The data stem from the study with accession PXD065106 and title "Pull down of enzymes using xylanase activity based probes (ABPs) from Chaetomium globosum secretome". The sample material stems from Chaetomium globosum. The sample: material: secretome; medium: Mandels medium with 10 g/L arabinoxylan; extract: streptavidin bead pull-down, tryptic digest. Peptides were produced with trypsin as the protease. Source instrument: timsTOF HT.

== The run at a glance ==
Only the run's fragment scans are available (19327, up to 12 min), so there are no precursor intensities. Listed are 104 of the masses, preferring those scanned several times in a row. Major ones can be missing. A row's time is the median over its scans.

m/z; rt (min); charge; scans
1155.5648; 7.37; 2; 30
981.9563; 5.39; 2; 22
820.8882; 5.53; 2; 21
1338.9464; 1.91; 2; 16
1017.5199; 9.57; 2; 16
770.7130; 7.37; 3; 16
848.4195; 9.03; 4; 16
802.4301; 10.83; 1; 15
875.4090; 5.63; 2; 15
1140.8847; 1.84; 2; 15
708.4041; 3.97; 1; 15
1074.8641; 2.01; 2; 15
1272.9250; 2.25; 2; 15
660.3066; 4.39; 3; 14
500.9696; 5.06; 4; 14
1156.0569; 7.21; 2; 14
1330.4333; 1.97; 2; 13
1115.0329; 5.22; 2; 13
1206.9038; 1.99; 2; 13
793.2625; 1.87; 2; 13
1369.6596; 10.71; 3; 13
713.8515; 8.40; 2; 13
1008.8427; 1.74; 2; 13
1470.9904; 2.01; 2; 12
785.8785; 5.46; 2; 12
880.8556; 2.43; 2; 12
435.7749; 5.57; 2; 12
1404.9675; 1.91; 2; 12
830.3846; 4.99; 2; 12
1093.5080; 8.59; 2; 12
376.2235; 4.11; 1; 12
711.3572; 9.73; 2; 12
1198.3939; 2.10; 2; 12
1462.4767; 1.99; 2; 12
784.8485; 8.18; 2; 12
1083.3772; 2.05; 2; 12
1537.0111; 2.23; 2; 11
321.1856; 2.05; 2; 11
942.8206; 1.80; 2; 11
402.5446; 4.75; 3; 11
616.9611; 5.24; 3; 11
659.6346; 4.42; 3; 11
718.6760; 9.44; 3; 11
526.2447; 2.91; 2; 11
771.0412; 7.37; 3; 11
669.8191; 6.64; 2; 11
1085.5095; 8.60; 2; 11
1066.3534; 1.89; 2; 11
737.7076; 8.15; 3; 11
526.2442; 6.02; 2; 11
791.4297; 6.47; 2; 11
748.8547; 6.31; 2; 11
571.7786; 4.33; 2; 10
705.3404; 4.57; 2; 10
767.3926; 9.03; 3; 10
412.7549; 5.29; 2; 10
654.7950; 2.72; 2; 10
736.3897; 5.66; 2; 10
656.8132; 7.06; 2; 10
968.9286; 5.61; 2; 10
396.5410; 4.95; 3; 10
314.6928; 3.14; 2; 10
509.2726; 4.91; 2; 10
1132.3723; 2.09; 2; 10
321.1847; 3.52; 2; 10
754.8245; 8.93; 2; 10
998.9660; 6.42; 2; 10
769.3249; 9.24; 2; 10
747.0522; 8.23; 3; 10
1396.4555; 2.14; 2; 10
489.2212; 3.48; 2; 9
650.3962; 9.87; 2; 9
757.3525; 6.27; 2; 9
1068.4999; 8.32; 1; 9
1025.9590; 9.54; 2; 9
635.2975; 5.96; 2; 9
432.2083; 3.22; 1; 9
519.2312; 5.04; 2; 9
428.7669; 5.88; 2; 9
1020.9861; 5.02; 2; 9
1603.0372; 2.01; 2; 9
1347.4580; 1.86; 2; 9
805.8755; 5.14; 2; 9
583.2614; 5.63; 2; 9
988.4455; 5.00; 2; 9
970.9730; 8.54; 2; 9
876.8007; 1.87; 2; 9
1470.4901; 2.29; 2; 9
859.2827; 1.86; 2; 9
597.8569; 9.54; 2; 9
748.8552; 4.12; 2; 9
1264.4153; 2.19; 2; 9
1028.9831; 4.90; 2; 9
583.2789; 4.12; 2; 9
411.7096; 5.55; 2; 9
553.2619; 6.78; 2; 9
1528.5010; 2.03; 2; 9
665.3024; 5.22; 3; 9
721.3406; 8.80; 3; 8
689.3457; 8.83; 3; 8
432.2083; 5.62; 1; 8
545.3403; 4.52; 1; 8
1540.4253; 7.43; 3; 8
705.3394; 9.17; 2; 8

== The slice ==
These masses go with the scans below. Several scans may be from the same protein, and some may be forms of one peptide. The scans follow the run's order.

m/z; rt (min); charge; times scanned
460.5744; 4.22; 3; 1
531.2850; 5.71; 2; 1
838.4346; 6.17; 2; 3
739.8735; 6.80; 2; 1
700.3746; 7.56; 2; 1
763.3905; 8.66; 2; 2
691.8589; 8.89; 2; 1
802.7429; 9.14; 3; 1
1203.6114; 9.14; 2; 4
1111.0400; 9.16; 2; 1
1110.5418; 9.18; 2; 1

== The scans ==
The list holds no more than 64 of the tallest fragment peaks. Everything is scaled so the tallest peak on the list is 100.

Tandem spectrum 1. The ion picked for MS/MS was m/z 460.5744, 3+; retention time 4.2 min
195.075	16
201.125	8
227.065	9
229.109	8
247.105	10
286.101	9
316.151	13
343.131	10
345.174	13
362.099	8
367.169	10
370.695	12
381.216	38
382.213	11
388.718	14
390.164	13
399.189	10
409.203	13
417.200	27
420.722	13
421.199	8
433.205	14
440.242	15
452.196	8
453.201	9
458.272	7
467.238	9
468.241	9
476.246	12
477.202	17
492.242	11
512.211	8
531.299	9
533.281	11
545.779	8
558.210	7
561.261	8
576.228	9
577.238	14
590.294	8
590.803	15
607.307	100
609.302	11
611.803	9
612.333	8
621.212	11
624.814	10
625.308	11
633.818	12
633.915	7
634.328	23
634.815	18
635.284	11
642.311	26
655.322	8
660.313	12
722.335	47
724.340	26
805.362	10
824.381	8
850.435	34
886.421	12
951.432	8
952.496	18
What each peak is: 381.216 = y(3)+ +YAK | 607.307 = y(5)+ +PE | 722.335 = y(6)+ +D | 850.435 = y(7)+ +K | 476.246 = y(8)++ +T | 590.294 = y(10)++ +DL | 633.818 = y(11)++ +S | 201.125 = b(2)+ +LS | 316.151 = b(3)+ +D | 492.242 = y(4)-H2O+ | 467.238 = y(8)-H2O++ | 624.814 = y(11)-H2O++ | 625.308 = y(11)-NH3++ | 417.200 = internal SDLT
Plausible peptides:
* LSDLTKDPEYAK, probability 99%

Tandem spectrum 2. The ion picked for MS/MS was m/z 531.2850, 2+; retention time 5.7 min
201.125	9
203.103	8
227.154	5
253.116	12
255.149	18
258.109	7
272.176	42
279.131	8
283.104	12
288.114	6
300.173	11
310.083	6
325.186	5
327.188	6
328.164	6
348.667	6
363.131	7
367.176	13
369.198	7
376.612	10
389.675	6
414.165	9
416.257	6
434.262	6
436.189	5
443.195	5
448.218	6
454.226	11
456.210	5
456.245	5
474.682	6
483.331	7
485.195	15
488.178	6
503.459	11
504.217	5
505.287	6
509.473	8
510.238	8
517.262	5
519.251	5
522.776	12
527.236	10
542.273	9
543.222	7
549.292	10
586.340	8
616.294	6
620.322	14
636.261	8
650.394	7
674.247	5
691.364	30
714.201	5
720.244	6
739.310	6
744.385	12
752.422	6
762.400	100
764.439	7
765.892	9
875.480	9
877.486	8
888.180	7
What each peak is: 434.262 = y(4)+ | 549.292 = y(5)+ +D | 620.322 = y(6)+ +A | 691.364 = y(7)+ +A | 762.400 = y(8)+ +A | 875.480 = y(9)+ +I | 300.173 = b(2)+ +WI | 416.257 = y(4)-H2O+ | 744.385 = y(8)-H2O+ | 272.176 = a(2)+ | 522.776 = prec-NH3++ | 258.109 = internal AAD
Plausible peptides:
* WIAAADSSIK, probability 99%

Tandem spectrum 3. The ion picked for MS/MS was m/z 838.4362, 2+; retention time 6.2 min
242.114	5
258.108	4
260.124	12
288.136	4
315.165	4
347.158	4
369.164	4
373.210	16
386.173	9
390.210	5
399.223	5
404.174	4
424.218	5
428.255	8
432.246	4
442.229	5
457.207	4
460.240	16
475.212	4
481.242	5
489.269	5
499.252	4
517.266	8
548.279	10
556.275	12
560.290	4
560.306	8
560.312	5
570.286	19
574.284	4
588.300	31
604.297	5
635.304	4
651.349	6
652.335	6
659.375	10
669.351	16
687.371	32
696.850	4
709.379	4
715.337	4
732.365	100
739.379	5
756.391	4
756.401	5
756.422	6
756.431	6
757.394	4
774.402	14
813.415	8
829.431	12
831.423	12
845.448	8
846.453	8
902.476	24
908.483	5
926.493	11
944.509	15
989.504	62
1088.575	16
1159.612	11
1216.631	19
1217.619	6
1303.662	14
What each peak is: 390.210 = y(3)+ +TNR | 548.279 = y(5)+ +GT | 732.365 = y(7)+ +PS | 845.448 = y(8)+ +L | 902.476 = y(9)+ +G | 989.504 = y(10)+ +S | 1088.575 = y(11)+ +V | 1159.612 = y(12)+ +A | 1216.631 = y(13)+ +G | 1303.662 = y(14)+ +S | 652.335 = y(14)++ | 260.124 = b(3)+ +STA | 373.210 = b(4)+ +L | 460.240 = b(5)+ +S | 517.266 = b(6)+ +G | 588.300 = b(7)+ +A | 687.371 = b(8)+ +V | 774.402 = b(9)+ +S | 831.423 = b(10)+ +G | 944.509 = b(11)+ +L | 715.337 = y(7)-NH3+ | 242.114 = b(3)-H2O+ | 442.229 = b(5)-H2O+ | 499.252 = b(6)-H2O+ | 570.286 = b(7)-H2O+ | 669.351 = b(8)-H2O+ | 756.391 = b(9)-H2O+ | 813.415 = b(10)-H2O+ | 926.493 = b(11)-H2O+ | 432.246 = a(5)+ | 489.269 = a(6)+ | 560.306 = a(7)+ | 659.375 = a(8)+ | 829.431 = prec-H2O++ | 315.165 = internal SGAV | 347.158 = internal SGTT | 846.453 = y(8)+ isotope
Plausible peptides:
* STALSGAVSGLPSGTTNR, probability 99%

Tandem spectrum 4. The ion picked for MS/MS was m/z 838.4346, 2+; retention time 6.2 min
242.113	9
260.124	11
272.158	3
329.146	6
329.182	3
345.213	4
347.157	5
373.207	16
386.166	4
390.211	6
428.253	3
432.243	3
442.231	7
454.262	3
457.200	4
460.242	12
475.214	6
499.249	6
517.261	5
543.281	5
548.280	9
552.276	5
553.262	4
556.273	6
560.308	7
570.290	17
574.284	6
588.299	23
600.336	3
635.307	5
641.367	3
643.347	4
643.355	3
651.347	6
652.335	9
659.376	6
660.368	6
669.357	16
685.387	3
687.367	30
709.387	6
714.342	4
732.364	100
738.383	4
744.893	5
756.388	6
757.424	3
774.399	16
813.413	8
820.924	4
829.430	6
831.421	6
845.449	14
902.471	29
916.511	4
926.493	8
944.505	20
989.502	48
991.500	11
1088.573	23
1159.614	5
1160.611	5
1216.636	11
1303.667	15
The same precursor as scan 3 and at about the same time. The peaks in common include that scan's y(8)+, y(9)+, y(10)+, y(11)+, y(12)+, y(13)+, y(14)+ and y(14)++.
What each peak is: 390.211 = y(3)+ +TNR | 548.280 = y(5)+ +GT | 635.307 = y(6)+ +S | 732.364 = y(7)+ +P | 845.449 = y(8)+ +L | 902.471 = y(9)+ +G | 989.502 = y(10)+ +S | 1088.573 = y(11)+ +V | 1159.614 = y(12)+ +A | 1216.636 = y(13)+ +G | 1303.667 = y(14)+ +S | 652.335 = y(14)++ | 260.124 = b(3)+ +STA | 373.207 = b(4)+ +L | 460.242 = b(5)+ +S | 517.261 = b(6)+ +G | 588.299 = b(7)+ +A | 687.367 = b(8)+ +V | 774.399 = b(9)+ +S | 831.421 = b(10)+ +G | 944.505 = b(11)+ +L | 242.113 = b(3)-H2O+ | 442.231 = b(5)-H2O+ | 499.249 = b(6)-H2O+ | 570.290 = b(7)-H2O+ | 669.357 = b(8)-H2O+ | 756.388 = b(9)-H2O+ | 813.413 = b(10)-H2O+ | 926.493 = b(11)-H2O+ | 345.213 = a(4)+ | 432.243 = a(5)+ | 560.308 = a(7)+ | 659.376 = a(8)+ | 916.511 = a(11)+ | 829.430 = prec-H2O++ | 272.158 = internal ALS | 329.182 = internal ALSG | 347.157 = internal SGTT | 1160.611 = y(12)+ isotope
Plausible peptides:
* STALSGAVSGLPSGTTNR, probability 99%

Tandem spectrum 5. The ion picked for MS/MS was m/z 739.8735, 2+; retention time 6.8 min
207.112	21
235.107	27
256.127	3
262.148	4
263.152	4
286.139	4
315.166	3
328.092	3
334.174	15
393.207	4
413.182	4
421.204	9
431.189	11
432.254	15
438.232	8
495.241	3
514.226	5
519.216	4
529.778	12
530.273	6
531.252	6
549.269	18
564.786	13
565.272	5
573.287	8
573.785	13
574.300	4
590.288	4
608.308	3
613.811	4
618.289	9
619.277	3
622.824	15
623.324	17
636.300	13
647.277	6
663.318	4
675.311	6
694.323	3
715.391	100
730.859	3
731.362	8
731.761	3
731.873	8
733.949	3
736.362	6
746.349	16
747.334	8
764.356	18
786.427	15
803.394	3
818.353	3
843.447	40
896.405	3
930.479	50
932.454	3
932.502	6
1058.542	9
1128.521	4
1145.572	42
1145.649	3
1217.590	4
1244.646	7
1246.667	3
What each peak is: 262.148 = y(2)+ +SR | 432.254 = y(4)+ +GI | 715.391 = y(6)+ +PW | 786.427 = y(7)+ +A | 843.447 = y(8)+ +G | 930.479 = y(9)+ +S | 1058.542 = y(10)+ +Q | 529.778 = y(10)++ | 1145.572 = y(11)+ +S | 573.287 = y(11)++ | 1244.646 = y(12)+ +V | 622.824 = y(12)++ | 235.107 = b(2)+ +AY | 334.174 = b(3)+ +V | 421.204 = b(4)+ +S | 549.269 = b(5)+ +Q | 636.300 = b(6)+ +S | 764.356 = b(8)+ +GA | 1217.590 = b(12)+ | 1128.521 = y(11)-NH3+ | 564.786 = y(11)-NH3++ | 613.811 = y(12)-H2O++ | 531.252 = b(5)-H2O+ | 618.289 = b(6)-H2O+ | 619.277 = b(6)-NH3+ | 675.311 = b(7)-H2O+ | 746.349 = b(8)-H2O+ | 747.334 = b(8)-NH3+ | 207.112 = a(2)+ | 608.308 = a(6)+ | 736.362 = a(8)+ | 730.859 = prec-H2O++ | 731.362 = prec-NH3++ | 315.166 = internal VSQ | 623.324 = y(12)++ isotope
Plausible peptides:
* AYVSQSGAPWGISR, probability 99%

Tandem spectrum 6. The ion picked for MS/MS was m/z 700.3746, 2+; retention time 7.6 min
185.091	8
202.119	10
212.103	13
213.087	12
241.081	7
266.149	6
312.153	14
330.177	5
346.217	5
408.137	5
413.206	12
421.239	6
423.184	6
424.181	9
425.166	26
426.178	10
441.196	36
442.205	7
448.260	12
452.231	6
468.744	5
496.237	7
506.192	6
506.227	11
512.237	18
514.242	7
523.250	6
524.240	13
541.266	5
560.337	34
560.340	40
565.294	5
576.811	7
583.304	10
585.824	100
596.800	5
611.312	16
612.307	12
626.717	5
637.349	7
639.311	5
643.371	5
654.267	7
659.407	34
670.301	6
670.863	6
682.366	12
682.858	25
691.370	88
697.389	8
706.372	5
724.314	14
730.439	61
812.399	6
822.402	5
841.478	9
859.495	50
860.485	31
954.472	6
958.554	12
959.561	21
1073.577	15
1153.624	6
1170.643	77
What each peak is: 560.340 = y(5)+ | 659.407 = y(6)+ +V | 730.439 = y(7)+ +A | 859.495 = y(8)+ +E | 958.554 = y(9)+ +V | 1073.577 = y(10)+ +D | 1170.643 = y(11)+ +P | 585.824 = y(11)++ | 541.266 = b(5)+ | 670.301 = b(6)+ +E | 841.478 = y(8)-H2O+ | 421.239 = y(8)-H2O++ | 1153.624 = y(11)-NH3+ | 576.811 = y(11)-H2O++ | 212.103 = b(2)-H2O+ | 213.087 = b(2)-NH3+ | 424.181 = b(4)-H2O+ | 425.166 = b(4)-NH3+ | 523.250 = b(5)-H2O+ | 524.240 = b(5)-NH3+ | 724.314 = b(7)-NH3+ | 822.402 = b(8)-H2O+ | 202.119 = a(2)+ | 691.370 = prec-H2O++ | 312.153 = internal PDV | 441.196 = internal PDVE | 512.237 = internal PDVEA
Plausible peptides:
* QTPDVEAVLTQAK, probability 99%

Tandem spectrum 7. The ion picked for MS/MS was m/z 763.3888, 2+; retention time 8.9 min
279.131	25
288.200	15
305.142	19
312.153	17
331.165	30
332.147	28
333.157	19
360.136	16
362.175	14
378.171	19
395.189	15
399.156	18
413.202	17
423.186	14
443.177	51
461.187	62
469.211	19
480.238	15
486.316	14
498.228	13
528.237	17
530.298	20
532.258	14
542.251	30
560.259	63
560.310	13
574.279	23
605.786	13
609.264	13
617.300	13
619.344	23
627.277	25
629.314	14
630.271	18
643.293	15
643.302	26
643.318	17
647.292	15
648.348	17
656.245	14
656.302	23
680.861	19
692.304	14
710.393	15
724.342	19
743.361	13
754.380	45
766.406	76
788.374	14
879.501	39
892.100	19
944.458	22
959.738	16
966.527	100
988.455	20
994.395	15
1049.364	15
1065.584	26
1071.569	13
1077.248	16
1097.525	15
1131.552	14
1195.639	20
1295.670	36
What each peak is: 288.200 = y(2)+ +IR | 619.344 = y(5)+ +ETT | 766.406 = y(6)+ +F | 879.501 = y(7)+ +L | 966.527 = y(8)+ +S | 1065.584 = y(9)+ +V | 1295.670 = y(11)+ +TE | 648.348 = y(11)++ | 332.147 = b(3)+ +TET | 461.187 = b(4)+ +E | 560.259 = b(5)+ +V | 647.292 = b(6)+ +S | 443.177 = b(4)-H2O+ | 542.251 = b(5)-H2O+ | 754.380 = prec-H2O++
Plausible peptides:
* TETEVSLFETTIR, probability 99%

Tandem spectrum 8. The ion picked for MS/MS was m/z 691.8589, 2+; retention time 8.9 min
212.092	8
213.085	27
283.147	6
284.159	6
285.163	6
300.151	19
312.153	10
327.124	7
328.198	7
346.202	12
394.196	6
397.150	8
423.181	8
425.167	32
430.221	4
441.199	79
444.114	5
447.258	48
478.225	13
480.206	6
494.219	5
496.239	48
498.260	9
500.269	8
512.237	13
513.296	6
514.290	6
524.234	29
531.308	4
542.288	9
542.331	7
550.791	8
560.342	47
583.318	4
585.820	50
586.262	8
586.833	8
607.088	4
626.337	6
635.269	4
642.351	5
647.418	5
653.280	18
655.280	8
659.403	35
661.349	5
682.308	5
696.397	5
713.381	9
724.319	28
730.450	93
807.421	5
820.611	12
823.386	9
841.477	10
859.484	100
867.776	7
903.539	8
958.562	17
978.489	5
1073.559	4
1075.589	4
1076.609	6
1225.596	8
Against scan 6, this peptide measures about 17.03 Da lighter. The peaks in common include that scan's y(5)+, y(6)+, y(7)+, y(8)+, y(9)+ and y(11)++. Shifted by that mass: scan 6's b(5)+ to 524.234, b(6)+ to 653.280.
What each peak is: 346.202 = y(3)+ +QAK | 447.258 = y(4)+ +T | 560.342 = y(5)+ +L | 659.403 = y(6)+ +V | 730.450 = y(7)+ +A | 859.484 = y(8)+ +E | 958.562 = y(9)+ +V | 585.820 = y(11)++ +PD | 213.085 = b(2)+ +[Gln->pyro-Glu]-QT | 425.167 = b(4)+ +PD | 524.234 = b(5)+ +V | 653.280 = b(6)+ +E | 724.319 = b(7)+ +A | 823.386 = b(8)+ +V | 328.198 = y(3)-H2O+ | 430.221 = y(4)-NH3+ | 542.331 = y(5)-H2O+ | 841.477 = y(8)-H2O+ | 635.269 = b(6)-H2O+ | 496.239 = a(5)+ | 312.153 = internal PDV | 441.199 = internal PDVE | 512.237 = internal PDVEA
Plausible peptides:
* [Gln->pyro-Glu]-QTPDVEAVLTQAK, probability 99%

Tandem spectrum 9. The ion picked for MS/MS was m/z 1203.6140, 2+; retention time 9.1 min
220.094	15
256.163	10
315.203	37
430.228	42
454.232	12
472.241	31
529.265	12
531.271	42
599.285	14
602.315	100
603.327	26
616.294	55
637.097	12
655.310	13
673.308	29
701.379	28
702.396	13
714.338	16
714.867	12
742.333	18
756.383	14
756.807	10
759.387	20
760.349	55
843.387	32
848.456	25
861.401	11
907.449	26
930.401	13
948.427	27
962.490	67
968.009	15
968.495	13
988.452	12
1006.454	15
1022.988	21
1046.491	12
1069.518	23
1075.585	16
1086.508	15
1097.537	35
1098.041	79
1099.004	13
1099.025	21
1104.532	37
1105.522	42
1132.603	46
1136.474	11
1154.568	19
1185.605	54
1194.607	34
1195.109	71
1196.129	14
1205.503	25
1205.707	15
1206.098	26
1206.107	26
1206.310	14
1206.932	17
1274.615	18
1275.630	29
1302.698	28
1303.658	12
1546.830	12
What each peak is: 315.203 = y(3)+ +APK | 430.228 = y(4)+ +D | 531.271 = y(5)+ +T | 602.315 = y(6)+ +A | 701.379 = y(7)+ +V | 848.456 = y(8)+ +F | 962.490 = y(9)+ +N | 1075.585 = y(10)+ +I | 1132.603 = y(11)+ +G | 1302.698 = y(13)+ +VA | 968.009 = y(21)++ | 1097.537 = y(24)++ +GSD | 472.241 = b(5)+ | 529.265 = b(6)+ +G | 616.294 = b(7)+ +S | 673.308 = b(8)+ +G | 760.349 = b(9)+ +S | 861.401 = b(10)+ +T | 948.427 = b(11)+ +S | 1104.532 = b(13)+ +GV | 1274.615 = b(15)+ +VA | 1185.605 = y(12)-H2O+ | 454.232 = b(5)-H2O+ | 655.310 = b(8)-H2O+ | 742.333 = b(9)-H2O+ | 843.387 = b(10)-H2O+ | 930.401 = b(11)-H2O+ | 1086.508 = b(13)-H2O+ | 1194.607 = prec-H2O++ | 1195.109 = prec-NH3++ | 256.163 = internal GVV | 1098.041 = y(24)++ isotope
Plausible peptides:
* VLGSDGSGSTSGVVAGINFVATDAPK, probability 99%

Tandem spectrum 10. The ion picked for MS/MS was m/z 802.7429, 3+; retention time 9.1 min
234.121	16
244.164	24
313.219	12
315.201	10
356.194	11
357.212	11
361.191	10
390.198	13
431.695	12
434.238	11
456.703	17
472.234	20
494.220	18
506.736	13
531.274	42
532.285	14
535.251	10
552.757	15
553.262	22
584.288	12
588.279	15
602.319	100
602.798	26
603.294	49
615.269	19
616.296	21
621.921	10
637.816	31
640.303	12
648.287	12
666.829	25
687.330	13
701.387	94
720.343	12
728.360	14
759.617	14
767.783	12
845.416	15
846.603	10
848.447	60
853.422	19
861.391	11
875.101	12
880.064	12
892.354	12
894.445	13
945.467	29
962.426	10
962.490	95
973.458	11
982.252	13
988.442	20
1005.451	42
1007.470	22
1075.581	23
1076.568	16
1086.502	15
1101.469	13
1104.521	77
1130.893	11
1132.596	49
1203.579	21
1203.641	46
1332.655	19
The same neutral mass as scan 9, in a different charge state and at about the same time. Recurring here: scan 9's y(3)+, y(5)+, y(6)+, y(7)+, y(8)+, y(9)+, y(10)+ and y(11)+.
What each peak is: 244.164 = y(2)+ +PK | 315.201 = y(3)+ +A | 531.274 = y(5)+ +TD | 602.319 = y(6)+ +A | 701.387 = y(7)+ +V | 848.447 = y(8)+ +F | 962.490 = y(9)+ +N | 1075.581 = y(10)+ +I | 1132.596 = y(11)+ +G | 1203.641 = y(12)+ +A | 357.212 = b(4)+ | 472.234 = b(5)+ +D | 616.296 = b(7)+ +GS | 861.391 = b(10)+ +GST | 1005.451 = b(12)+ +SG | 1104.521 = b(13)+ +V | 1203.579 = b(14)+ +V | 945.467 = y(9)-NH3+ | 1086.502 = b(13)-H2O+ | 356.194 = internal AGIN
Plausible peptides:
* VLGSDGSGSTSGVVAGINFVATDAPK, probability 99%

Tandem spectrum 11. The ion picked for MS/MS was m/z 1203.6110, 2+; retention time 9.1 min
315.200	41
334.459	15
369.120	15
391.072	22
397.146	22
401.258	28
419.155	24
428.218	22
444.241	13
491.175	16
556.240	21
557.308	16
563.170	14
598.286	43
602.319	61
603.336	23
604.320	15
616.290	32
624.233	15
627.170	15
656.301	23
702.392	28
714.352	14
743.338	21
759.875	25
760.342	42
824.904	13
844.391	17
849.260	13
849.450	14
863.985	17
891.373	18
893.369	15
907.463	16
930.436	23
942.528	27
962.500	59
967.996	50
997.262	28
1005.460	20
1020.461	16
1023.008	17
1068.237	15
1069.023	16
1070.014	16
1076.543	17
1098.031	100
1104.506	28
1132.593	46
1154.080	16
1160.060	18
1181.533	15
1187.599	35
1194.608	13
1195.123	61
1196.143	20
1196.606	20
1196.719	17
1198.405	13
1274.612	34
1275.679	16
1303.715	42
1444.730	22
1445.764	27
The same neutral mass as scan 10, in a different charge state and at about the same time. Shared peaks include scan 10's b(7)+, b(12)+, b(13)+, y(3)+, y(6)+, y(9)+ and y(11)+.
What each peak is: 315.200 = y(3)+ +APK | 602.319 = y(6)+ +ATD | 962.500 = y(9)+ +NFV | 1132.593 = y(11)+ +GI | 967.996 = y(21)++ | 1069.023 = y(23)++ +SD | 1154.080 = y(25)++ +LG | 616.290 = b(7)+ | 760.342 = b(9)+ +GS | 1005.460 = b(12)+ +TSG | 1104.506 = b(13)+ +V | 1274.612 = b(15)+ +VA | 1444.730 = b(17)+ +GI | 598.286 = b(7)-H2O+ | 1194.608 = prec-H2O++
Plausible peptides:
* VLGSDGSGSTSGVVAGINFVATDAPK, probability 90%

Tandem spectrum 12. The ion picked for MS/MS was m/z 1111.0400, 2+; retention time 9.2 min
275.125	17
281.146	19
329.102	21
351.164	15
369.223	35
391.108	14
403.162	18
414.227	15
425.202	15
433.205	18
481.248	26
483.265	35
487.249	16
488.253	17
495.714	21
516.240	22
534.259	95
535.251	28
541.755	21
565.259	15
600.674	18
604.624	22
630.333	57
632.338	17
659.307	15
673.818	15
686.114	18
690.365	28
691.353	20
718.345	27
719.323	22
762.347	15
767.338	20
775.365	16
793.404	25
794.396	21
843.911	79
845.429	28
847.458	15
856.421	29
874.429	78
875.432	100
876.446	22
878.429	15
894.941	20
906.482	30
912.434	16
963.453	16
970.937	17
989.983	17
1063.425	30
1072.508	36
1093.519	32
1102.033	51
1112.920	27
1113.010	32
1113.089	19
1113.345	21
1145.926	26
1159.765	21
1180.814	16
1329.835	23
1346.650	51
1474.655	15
What each peak is: 369.223 = y(3)+ +PPR | 483.265 = y(4)+ +N | 630.333 = y(5)+ +F | 793.404 = y(6)+ +Y | 906.482 = y(7)+ +L | 1346.650 = y(11)+ | 673.818 = y(11)++ | 843.911 = y(15)++ | 433.205 = b(4)+ | 534.259 = b(5)+ +T | 718.345 = b(7)+ +PS | 775.365 = b(8)+ +G | 874.429 = b(9)+ +V | 516.240 = b(5)-H2O+ | 856.421 = b(9)-H2O+ | 1102.033 = prec-NH3++ | 875.432 = b(9)+ isotope
Plausible peptides:
* IGFDTPSGVPDNNLYFNPPR selected as M+1, probability 99%

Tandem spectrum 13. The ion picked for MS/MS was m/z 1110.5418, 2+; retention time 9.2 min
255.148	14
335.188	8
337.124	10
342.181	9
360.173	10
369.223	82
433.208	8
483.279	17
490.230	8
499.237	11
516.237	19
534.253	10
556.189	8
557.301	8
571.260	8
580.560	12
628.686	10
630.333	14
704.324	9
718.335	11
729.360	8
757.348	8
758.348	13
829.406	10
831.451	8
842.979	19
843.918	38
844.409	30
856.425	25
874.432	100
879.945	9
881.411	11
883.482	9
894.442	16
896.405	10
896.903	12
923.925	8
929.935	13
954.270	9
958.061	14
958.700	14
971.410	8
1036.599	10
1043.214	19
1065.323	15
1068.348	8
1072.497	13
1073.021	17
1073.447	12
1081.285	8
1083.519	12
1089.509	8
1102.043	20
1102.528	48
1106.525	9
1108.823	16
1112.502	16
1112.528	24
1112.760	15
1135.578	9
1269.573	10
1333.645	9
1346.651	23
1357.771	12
What each peak is: 369.223 = y(3)+ +PPR | 630.333 = y(5)+ +FN | 1346.651 = y(11)+ | 843.918 = y(15)++ | 894.442 = y(16)++ +T | 433.208 = b(4)+ | 534.253 = b(5)+ +T | 718.335 = b(7)+ +PS | 874.432 = b(9)+ +GV | 255.148 = y(2)-NH3+ | 516.237 = b(5)-H2O+ | 757.348 = b(8)-H2O+ | 856.425 = b(9)-H2O+ | 1102.043 = prec-NH3++
Plausible peptides:
* IGFDTPSGVPDNNLYFNPPR, probability 90%

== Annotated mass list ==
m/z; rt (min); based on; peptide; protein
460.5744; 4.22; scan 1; LSDLTKDPEYAK; alpha-1,2-Mannosidase (Q2GSC9)
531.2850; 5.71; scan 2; WIAAADSSIK; alpha-1,2-Mannosidase (Q2GSC9)
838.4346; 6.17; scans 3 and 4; STALSGAVSGLPSGTTNR; Cuticle-degrading protease (Q2GYU7)
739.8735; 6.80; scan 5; AYVSQSGAPWGISR; Cuticle-degrading protease (Q2GYU7)
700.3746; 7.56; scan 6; QTPDVEAVLTQAK; alpha-1,2-Mannosidase (Q2GSC9)
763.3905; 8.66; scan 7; TETEVSLFETTIR; alpha-1,2-Mannosidase (Q2GSC9)
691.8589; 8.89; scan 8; [Gln->pyro-Glu]-QTPDVEAVLTQAK; alpha-1,2-Mannosidase (Q2GSC9)
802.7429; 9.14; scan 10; VLGSDGSGSTSGVVAGINFVATDAPK; Cuticle-degrading protease (Q2GYU7)
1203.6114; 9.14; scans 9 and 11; VLGSDGSGSTSGVVAGINFVATDAPK; Cuticle-degrading protease (Q2GYU7)
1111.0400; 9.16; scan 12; IGFDTPSGVPDNNLYFNPPR selected as M+1; alpha-1,2-Mannosidase (Q2GSC9)
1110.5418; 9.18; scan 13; IGFDTPSGVPDNNLYFNPPR; alpha-1,2-Mannosidase (Q2GSC9)

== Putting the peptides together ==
- Scans 1, 2, 6, 7, 8, 12 and 13: 5 peptides of alpha-1,2-Mannosidase (CHGG_09125, Q2GSC9). These scans cover residues 141-153, 175-187, 195-214, 236-247 and 318-327 of its 554 residues.
- Scans 3, 4, 5, 9, 10 and 11: 3 peptides of Cuticle-degrading protease (CHGG_06857, Q2GYU7). These scans cover residues 110-123, 207-232 and 367-384 of its 393 residues.